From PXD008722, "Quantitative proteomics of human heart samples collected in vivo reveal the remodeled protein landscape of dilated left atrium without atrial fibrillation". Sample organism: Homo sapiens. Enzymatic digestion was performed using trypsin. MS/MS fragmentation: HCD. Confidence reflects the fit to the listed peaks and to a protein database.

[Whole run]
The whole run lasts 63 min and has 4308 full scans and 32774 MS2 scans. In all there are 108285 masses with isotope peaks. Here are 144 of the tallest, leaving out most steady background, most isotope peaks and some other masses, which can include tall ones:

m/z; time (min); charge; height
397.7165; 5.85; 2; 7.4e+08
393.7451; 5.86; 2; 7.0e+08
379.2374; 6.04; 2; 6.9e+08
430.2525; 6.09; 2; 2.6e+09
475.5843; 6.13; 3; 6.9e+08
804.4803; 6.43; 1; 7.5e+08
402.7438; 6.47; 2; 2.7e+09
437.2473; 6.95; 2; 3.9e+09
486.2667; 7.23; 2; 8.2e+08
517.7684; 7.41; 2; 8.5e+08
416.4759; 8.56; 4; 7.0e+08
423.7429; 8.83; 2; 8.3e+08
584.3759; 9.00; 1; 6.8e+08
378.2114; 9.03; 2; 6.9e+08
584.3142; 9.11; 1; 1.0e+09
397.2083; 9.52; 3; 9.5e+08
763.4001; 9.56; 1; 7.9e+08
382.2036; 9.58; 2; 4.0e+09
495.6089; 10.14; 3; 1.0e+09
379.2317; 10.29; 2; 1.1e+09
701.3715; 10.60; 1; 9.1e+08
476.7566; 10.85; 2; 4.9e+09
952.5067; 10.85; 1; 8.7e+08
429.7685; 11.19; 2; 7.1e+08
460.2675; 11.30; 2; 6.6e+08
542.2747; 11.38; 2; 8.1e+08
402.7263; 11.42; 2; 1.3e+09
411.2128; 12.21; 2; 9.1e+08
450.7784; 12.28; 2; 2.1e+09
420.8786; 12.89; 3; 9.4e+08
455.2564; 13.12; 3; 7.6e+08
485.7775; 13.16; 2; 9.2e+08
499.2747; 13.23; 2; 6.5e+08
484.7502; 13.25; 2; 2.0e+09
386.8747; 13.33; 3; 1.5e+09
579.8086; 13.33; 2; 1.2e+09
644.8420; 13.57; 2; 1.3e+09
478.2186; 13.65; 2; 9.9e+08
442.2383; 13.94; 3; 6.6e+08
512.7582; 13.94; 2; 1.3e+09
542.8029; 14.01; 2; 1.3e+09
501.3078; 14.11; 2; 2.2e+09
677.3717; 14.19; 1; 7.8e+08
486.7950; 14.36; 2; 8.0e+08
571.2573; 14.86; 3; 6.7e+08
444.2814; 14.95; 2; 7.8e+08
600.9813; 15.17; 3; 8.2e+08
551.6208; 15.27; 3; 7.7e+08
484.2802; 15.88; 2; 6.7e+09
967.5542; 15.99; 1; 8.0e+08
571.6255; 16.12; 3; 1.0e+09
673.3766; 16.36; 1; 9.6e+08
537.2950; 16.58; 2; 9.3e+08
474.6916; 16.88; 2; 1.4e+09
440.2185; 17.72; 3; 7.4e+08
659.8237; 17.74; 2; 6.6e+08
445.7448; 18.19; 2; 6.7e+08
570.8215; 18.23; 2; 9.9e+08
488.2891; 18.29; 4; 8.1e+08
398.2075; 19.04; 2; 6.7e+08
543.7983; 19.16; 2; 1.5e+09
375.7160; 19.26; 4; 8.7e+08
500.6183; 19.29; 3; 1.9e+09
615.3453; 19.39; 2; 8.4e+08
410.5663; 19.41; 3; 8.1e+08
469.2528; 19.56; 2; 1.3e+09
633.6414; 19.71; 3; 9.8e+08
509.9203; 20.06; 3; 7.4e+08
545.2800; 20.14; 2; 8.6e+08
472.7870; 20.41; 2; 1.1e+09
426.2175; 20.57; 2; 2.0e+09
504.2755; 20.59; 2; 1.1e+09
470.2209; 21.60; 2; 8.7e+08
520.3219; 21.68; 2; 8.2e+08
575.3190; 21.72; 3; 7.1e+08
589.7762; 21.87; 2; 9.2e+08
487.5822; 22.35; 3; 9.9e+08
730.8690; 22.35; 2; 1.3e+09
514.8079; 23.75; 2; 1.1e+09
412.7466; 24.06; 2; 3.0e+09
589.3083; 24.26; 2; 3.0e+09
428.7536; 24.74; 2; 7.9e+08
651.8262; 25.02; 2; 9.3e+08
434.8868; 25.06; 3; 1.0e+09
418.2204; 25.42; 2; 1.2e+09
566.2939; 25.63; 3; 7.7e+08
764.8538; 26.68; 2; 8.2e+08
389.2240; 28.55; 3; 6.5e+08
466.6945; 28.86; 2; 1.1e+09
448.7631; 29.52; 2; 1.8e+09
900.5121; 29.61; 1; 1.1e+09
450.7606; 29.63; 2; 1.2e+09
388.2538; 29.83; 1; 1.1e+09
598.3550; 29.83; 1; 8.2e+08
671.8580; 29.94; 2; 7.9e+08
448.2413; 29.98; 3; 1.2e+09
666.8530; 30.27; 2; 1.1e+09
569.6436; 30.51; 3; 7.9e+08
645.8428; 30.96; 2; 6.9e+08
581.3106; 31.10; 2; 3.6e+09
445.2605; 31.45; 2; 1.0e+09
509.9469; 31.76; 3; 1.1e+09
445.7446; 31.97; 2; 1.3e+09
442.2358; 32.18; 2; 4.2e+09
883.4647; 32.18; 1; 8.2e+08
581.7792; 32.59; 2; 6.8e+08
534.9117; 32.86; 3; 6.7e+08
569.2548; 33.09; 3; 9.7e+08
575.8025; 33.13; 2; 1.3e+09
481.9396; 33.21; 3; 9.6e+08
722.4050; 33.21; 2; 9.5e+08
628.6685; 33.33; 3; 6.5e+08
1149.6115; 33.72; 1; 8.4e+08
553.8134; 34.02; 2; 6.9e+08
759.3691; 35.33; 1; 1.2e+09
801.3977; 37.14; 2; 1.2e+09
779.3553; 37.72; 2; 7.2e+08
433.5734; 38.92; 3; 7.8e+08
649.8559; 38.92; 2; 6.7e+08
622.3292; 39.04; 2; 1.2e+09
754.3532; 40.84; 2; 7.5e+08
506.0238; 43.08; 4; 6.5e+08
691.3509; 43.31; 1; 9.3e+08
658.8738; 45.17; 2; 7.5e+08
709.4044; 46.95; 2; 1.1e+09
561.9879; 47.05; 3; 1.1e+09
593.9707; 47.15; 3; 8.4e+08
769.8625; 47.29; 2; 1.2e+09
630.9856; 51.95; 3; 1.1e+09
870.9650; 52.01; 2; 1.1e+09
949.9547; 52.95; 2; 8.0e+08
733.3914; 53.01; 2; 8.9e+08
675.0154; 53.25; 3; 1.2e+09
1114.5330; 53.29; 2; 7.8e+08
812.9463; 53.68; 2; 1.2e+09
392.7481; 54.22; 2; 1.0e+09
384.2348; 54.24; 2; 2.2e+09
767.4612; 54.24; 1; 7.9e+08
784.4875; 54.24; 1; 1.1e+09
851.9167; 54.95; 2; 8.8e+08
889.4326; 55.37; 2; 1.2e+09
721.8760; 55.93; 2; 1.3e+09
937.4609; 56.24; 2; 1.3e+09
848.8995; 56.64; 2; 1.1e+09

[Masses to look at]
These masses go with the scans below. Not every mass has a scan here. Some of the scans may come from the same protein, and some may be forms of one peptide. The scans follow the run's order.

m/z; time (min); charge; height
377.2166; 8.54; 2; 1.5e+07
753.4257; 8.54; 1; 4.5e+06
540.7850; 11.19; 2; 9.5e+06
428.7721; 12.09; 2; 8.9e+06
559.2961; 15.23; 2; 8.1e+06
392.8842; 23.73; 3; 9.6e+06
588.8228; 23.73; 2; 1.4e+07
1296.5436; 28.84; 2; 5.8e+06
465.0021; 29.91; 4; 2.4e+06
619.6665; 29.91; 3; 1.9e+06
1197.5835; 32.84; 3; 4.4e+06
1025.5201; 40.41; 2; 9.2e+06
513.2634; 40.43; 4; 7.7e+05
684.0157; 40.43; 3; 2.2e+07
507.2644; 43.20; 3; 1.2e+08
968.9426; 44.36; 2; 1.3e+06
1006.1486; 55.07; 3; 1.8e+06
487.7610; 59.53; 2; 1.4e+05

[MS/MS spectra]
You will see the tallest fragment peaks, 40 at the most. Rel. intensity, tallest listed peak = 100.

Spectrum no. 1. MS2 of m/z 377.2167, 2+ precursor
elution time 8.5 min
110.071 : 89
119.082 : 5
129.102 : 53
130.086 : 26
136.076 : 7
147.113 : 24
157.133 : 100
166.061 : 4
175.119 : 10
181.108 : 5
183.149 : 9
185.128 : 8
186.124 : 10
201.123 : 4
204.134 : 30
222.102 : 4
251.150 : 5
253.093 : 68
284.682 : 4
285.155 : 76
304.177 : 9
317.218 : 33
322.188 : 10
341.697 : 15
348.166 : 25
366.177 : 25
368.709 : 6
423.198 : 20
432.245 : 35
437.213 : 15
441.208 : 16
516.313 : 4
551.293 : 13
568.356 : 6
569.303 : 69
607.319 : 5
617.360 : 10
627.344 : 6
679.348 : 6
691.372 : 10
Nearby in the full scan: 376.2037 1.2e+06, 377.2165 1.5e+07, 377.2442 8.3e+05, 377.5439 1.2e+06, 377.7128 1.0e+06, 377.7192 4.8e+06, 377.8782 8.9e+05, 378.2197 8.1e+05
Plausible peptides:
  AIHDLGK (prob. 99%)
From: Protein HTATIP2 (HTATIP2, Q9BUP3)
Peak annotations: Imm-H 110.071, y1-H2O 129.102, y1-NH3 130.086, y1 147.113, a2 157.133, b2 185.128, y2-H2O 186.124, y2 204.134, internal-IH 251.150, internal-HD 253.093, y5^2 285.155, b3-H2O 304.177, y3 317.218, b3 322.188, y6^2 341.697, internal-IHD 366.177, internal-HDLG 423.198, y4 432.245, b4 437.213, y5-H2O 551.293, y5 569.303, b6 607.319

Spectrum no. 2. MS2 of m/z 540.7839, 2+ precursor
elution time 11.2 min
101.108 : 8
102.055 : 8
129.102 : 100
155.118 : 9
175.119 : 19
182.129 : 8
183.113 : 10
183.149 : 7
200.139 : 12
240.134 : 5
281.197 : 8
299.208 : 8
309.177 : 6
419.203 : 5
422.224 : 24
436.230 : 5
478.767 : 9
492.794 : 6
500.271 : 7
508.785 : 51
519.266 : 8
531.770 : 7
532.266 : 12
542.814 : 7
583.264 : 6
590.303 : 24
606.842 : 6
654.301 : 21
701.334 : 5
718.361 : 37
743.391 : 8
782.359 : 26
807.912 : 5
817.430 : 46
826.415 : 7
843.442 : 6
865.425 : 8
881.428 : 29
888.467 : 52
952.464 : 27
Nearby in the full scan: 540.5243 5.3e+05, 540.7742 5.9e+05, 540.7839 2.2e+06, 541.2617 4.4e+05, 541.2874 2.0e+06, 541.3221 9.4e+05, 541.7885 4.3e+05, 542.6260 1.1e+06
Plausible peptides:
  KAVQAM[Oxidation]W[Trp->Kynurenin]AR (prob. 90%)
From: Cytoglobin (CYGB, Q8WWM9)
Peak annotations: a1 101.108, y1 175.119, b2-H2O 182.129, b2-NH3 183.113, b2 200.139, b3-H2O 281.197, b3 299.208, y3-NH3 419.203, y3 436.230, precursor-CH4SO^2 508.785, y4-CH4SO 519.266, precursor-NH3^2 532.266, y4 583.264, y5-CH4SO 590.303, y5 654.301, y6-CH4SO 718.361, y6 782.359, y7-CH4SO 817.430, y7 881.428, y8-CH4SO 888.467, y8 952.464

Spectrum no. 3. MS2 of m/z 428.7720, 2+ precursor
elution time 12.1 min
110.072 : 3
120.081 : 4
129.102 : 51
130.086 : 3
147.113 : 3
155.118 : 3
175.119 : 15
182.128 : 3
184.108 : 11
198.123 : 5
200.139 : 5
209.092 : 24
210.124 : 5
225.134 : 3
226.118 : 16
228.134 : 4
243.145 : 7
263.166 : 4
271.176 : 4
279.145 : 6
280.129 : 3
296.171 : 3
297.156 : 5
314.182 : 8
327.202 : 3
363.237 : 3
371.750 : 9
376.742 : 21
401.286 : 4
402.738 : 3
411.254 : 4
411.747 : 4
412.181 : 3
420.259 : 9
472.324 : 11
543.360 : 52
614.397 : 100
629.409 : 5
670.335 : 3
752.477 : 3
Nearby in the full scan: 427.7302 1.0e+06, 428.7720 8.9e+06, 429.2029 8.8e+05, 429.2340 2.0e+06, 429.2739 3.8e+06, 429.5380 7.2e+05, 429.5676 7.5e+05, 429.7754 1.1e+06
Plausible peptides:
  NKAAALLR (prob. 99%)
From: Uracil-DNA glycosylase (UNG, P13051)
Peak annotations: y1 175.119, b4-H2O^2 184.108, internal-KA 200.139, b2-H2O 225.134, b2-NH3 226.118, b2 243.145, y2-NH3 271.176, b3-H2O 296.171, b3-NH3 297.156, b3 314.182, internal-AAAL 327.202, y7-NH3^2 363.237, y7^2 371.750, y3 401.286, precursor-NH3^2 420.259, y4 472.324, y5 543.360, y6 614.397

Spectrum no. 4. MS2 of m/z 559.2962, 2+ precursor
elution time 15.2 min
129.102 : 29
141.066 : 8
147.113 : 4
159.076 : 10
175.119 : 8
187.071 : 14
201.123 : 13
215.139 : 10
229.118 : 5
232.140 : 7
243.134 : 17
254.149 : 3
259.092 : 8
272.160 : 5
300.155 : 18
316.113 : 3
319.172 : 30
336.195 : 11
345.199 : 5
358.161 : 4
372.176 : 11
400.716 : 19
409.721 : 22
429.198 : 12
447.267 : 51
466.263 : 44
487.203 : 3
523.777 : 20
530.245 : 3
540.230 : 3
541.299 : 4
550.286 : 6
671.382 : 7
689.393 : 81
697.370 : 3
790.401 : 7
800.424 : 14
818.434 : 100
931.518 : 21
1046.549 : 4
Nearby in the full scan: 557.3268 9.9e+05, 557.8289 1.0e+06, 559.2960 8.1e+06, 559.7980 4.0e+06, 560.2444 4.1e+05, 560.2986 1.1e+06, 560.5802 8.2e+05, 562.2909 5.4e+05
Plausible peptides:
  ADIEEIKSGR (prob. 99%)
From: Nucleobindin-2 (NUCB2, P80303)
Peak annotations: a2 159.076, y1 175.119, b2 187.071, internal-DI-CO 201.123, internal-IE-CO 215.139, internal-DI 229.118, y2 232.140, internal-IE 243.134, internal-EE 259.092, a3 272.160, b3 300.155, y3 319.172, y6-H2O^2 336.195, y6^2 345.199, internal-DIE 358.161, internal-IEE 372.176, y7-H2O^2 400.716, y7^2 409.721, b4 429.198, y4 447.267, y8^2 466.263, internal-DIEE 487.203, y9^2 523.777, b5-H2O 540.230, precursor-H2O^2 550.286, y6-H2O 671.382, y6 689.393, y7-H2O 800.424, y7 818.434, y8 931.518, y9 1046.549

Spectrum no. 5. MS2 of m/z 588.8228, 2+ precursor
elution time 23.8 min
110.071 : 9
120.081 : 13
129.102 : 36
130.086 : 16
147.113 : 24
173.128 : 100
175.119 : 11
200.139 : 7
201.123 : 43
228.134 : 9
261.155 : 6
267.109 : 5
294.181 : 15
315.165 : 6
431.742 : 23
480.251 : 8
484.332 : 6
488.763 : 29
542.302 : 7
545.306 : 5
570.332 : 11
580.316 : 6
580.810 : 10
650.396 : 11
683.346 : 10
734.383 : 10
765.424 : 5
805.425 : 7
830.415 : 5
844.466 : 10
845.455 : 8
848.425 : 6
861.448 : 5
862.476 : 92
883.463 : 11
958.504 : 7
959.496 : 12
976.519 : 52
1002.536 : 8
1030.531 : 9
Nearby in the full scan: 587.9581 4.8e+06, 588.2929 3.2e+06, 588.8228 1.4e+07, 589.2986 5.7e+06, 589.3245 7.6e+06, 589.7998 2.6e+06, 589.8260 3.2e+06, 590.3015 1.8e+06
Plausible peptides:
  SLNPN[Deamidated]RVTFK (prob. 99%)
From: Antithrombin-III (SERPINC1, P01008)
Peak annotations: Imm-F 120.081, y1-H2O 129.102, y1-NH3 130.086, y1 147.113, a2 173.128, internal-LN-CO 200.139, b2 201.123, internal-LN 228.134, y2 294.181, b3 315.165, y7^2 431.742, y8-NH3^2 480.251, y8^2 488.763, y9^2 545.306, y5 650.396, b6 683.346, y6 765.424, y7-H2O 844.466, y7-NH3 845.455, y7 862.476, b8 883.463, y8-H2O 958.504, y8-NH3 959.496, y8 976.519, a9 1002.536, b9 1030.531

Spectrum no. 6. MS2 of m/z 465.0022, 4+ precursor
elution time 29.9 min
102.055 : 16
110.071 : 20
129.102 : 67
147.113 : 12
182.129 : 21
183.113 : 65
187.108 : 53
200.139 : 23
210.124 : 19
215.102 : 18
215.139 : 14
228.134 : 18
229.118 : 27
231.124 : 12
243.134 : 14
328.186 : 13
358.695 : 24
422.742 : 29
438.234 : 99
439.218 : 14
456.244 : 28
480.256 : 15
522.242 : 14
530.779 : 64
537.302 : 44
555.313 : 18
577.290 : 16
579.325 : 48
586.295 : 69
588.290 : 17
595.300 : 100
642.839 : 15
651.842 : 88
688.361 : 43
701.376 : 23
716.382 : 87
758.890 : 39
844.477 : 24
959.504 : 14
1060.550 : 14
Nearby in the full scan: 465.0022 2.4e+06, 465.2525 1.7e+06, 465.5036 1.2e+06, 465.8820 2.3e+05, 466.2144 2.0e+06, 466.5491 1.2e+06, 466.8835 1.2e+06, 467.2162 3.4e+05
Plausible peptides:
  QVIDVLETDKHFREK (prob. 99%)
From: Nucleobindin-2 (NUCB2, P80303)
Peak annotations: Imm-E 102.055, Imm-H 110.071, y1-H2O 129.102, y1 147.113, internal-DV-CO 187.108, a2 200.139, b2-H2O 210.124, internal-DV 215.102, internal-LE-CO 215.139, b2 228.134, internal-ID 229.118, internal-LE 243.134, internal-VID 328.186, y5^2 358.695, y6^2 422.742, b4-H2O 438.234, b4-NH3 439.218, b4 456.244, y7^2 480.256, y8^2 530.779, b5-H2O 537.302, b5 555.313, y4 579.325, y9-H2O^2 586.295, y9^2 595.300, y10-H2O^2 642.839, y10^2 651.842, y11^2 701.376, y5 716.382, y12^2 758.890, y6 844.477, y7 959.504, y8 1060.550

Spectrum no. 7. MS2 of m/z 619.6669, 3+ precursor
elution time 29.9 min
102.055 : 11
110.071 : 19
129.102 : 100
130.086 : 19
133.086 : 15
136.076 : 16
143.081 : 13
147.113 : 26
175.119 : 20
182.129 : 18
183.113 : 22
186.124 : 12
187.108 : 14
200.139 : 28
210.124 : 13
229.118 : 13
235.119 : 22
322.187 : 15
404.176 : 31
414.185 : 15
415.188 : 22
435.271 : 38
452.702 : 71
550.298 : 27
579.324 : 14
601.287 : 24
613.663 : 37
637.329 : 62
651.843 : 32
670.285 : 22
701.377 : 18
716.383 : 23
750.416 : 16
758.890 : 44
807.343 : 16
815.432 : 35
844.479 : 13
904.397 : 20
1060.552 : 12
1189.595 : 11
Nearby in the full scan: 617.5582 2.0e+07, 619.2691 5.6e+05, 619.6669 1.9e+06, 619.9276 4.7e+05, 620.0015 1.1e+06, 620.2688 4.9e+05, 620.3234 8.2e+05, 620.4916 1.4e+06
The same neutral mass as scan 6, in a different charge state and at about the same time. Shared peaks include scan 6's y1, y4, y5, y6, y8, y10^2, y11^2 and y12^2.
Plausible peptides:
  QVIDVLETDKHFREK (prob. 99%)
From: Nucleobindin-2 (NUCB2, P80303)
Peak annotations: Imm-E 102.055, Imm-H 110.071, y1-H2O 129.102, y1-NH3 130.086, y1 147.113, a2 200.139, b2-H2O 210.124, y4 579.324, precursor-H2O^3 613.663, y10^2 651.843, y11^2 701.377, y5 716.383, y12^2 758.890, y13^2 815.432, y6 844.479, y8 1060.552, y9 1189.595

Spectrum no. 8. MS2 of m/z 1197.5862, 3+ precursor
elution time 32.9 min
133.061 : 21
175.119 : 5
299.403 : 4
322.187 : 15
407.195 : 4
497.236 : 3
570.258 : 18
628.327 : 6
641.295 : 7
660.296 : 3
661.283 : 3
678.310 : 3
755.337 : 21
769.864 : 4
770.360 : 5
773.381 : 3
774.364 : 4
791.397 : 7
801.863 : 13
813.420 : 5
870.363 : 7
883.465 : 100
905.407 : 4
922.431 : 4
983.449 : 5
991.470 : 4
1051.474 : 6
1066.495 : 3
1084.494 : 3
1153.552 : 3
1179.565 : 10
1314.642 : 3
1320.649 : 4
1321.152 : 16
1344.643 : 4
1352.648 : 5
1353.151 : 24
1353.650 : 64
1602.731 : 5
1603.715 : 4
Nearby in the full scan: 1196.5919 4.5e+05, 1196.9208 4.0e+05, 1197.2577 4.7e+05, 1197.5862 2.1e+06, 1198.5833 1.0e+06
Plausible peptides: unassigned

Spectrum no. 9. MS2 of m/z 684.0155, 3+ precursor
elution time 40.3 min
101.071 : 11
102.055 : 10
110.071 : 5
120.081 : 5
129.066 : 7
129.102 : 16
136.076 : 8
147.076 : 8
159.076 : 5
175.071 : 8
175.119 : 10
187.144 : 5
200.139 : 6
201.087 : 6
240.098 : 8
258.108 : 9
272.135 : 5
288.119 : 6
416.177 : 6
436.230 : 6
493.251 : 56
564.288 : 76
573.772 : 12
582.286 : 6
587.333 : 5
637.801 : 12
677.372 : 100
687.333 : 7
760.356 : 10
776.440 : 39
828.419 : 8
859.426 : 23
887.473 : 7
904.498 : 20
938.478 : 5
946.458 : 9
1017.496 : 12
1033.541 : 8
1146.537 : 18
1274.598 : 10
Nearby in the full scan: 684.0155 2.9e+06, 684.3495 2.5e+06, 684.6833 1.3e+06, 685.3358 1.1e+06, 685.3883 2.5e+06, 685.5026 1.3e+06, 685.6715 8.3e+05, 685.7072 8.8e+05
Plausible peptides:
  SSGSGAGKGAVSAEQVIAGFNR (prob. 99%)
From: Prefoldin subunit 2 (PFDN2, Q9UHV9)
Peak annotations: Imm-Q 101.071, Imm-E 102.055, Imm-F 120.081, internal-GA 129.066, a2 147.076, internal-SA 159.076, b2 175.071, y1 175.119, internal-AE 201.087, internal-EQ-H2O 240.098, internal-EQ 258.108, y2-NH3 272.135, internal-SAE 288.119, internal-SAEQ 416.177, y3 436.230, y4 493.251, y5 564.288, b14^2 573.772, b15^2 637.801, y6 677.372, b16^2 687.333, b10 760.356, y7 776.440, b11 859.426, y8-NH3 887.473, y8 904.498, b12 946.458, b13 1017.496, y9 1033.541, b14 1146.537, b15 1274.598

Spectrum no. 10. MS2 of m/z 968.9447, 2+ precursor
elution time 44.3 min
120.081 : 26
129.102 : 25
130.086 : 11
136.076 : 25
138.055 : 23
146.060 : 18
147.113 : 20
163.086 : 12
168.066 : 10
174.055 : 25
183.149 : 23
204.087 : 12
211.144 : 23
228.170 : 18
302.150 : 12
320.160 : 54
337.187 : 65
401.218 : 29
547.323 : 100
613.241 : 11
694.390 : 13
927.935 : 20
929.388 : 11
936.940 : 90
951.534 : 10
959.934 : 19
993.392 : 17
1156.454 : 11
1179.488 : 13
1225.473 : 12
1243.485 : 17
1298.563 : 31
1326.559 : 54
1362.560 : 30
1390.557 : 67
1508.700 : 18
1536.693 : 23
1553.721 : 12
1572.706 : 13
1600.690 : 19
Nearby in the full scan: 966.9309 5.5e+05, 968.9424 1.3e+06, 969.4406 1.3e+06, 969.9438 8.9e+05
Plausible peptides:
  ETDRGM[Oxidation]SAEYSFPIW[Trp->Kynurenin]K (prob. 40%)
From: Sorting and assembly machinery component 50 homolog (SAMM50, Q9Y512), if the peptide is right
Peak annotations: Imm-F 120.081, y1-H2O 129.102, y1-NH3 130.086, Imm-Y 136.076, y1 147.113, internal-PI-CO 183.149, internal-PI 211.144, y2-NH3 320.160, y2 337.187, internal-PIW[Trp->Kynurenin] 401.218, y4 547.323, b11-H2O^2 613.241, y5 694.390, b9-CH4SO 929.388, precursor-CH4SO^2 936.940, precursor-H2O^2 959.934, b9 993.392, b10 1156.454, b11-CH4SO 1179.488, b11-H2O 1225.473, b11 1243.485, b12-CH4SO 1326.559, a12 1362.560, b12 1390.557, b14-CH4SO 1536.693, a14 1572.706, b14 1600.690

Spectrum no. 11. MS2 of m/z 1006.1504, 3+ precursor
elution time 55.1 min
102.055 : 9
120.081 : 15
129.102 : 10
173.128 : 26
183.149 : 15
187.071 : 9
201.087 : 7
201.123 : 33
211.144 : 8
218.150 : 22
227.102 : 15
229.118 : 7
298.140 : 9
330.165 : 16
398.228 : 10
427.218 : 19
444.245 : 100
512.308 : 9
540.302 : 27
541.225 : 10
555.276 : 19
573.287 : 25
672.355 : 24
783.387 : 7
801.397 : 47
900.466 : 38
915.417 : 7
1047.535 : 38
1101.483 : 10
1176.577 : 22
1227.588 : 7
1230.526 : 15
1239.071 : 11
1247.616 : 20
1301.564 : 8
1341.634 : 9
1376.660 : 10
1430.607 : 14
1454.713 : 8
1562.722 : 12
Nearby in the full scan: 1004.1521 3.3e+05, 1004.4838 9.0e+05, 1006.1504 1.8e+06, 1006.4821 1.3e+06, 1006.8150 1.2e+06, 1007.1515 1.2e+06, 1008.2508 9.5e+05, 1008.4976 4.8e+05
Plausible peptides:
  SLEPLPSSGPDFGGLGEEAEFVEVEPEAK (prob. 99%)
From: Sorting and assembly machinery component 50 homolog (SAMM50, Q9Y512)
Peak annotations: Imm-E 102.055, Imm-F 120.081, y1-H2O 129.102, a2 173.128, internal-PL-CO 183.149, internal-GE 187.071, internal-EA 201.087, b2 201.123, internal-PL 211.144, y2 218.150, internal-EP 227.102, internal-VE 229.118, internal-PEA 298.140, b3 330.165, b4 427.218, y4 444.245, a5 512.308, b5 540.302, internal-PSSGPD 541.225, y5-H2O 555.276, y5 573.287, y6 672.355, y7-H2O 783.387, y7 801.397, y8 900.466, y9 1047.535, y10 1176.577, b12 1227.588, y24^2 1239.071, y11 1247.616, b14 1341.634, y12 1376.660, b15 1454.713, y14 1562.722

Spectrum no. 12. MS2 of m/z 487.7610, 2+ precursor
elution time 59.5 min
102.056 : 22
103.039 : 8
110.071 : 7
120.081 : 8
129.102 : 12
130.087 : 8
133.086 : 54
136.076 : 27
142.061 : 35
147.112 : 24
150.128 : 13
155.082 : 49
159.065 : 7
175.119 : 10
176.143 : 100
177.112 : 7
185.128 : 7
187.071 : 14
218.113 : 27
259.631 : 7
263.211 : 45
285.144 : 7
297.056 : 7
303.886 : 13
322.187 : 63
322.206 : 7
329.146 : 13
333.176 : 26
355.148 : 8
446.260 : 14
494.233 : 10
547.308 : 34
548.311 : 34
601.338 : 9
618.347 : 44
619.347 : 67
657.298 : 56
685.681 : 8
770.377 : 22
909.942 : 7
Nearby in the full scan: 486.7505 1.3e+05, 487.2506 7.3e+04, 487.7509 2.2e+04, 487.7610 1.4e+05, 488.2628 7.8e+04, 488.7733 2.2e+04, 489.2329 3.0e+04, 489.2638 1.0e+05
Plausible peptides: no reliable match

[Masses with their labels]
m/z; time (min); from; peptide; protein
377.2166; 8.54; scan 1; AIHDLGK; HTATIP2
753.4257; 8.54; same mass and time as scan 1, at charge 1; AIHDLGK; HTATIP2
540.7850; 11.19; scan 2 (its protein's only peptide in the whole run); KAVQAM[Oxidation]W[Trp->Kynurenin]AR; CYGB (rests on one peptide)
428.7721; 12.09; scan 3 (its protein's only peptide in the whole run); NKAAALLR; UNG (rests on one peptide)
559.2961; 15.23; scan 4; ADIEEIKSGR; NUCB2
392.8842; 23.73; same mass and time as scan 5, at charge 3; SLNPN[Deamidated]RVTFK; SERPINC1
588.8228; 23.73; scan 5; SLNPN[Deamidated]RVTFK; SERPINC1
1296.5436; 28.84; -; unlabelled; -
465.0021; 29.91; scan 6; QVIDVLETDKHFREK; NUCB2
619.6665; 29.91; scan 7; QVIDVLETDKHFREK; NUCB2
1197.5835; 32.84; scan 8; unlabelled; -
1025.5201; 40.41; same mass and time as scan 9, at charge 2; SSGSGAGKGAVSAEQVIAGFNR; PFDN2
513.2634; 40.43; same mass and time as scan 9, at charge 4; SSGSGAGKGAVSAEQVIAGFNR; PFDN2
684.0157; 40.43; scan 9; SSGSGAGKGAVSAEQVIAGFNR; PFDN2
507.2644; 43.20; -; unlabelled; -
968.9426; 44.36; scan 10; ETDRGM[Oxidation]SAEYSFPIW[Trp->Kynurenin]K (only a guess); SAMM50, if the peptide is right
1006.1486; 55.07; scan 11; SLEPLPSSGPDFGGLGEEAEFVEVEPEAK; SAMM50
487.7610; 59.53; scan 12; unlabelled; -

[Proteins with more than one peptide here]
- Scans 4, 6 and 7: 2 peptides of Nucleobindin-2 (NUCB2, P80303). These scans cover residues 60-74 and 78-87 of its 420 residues.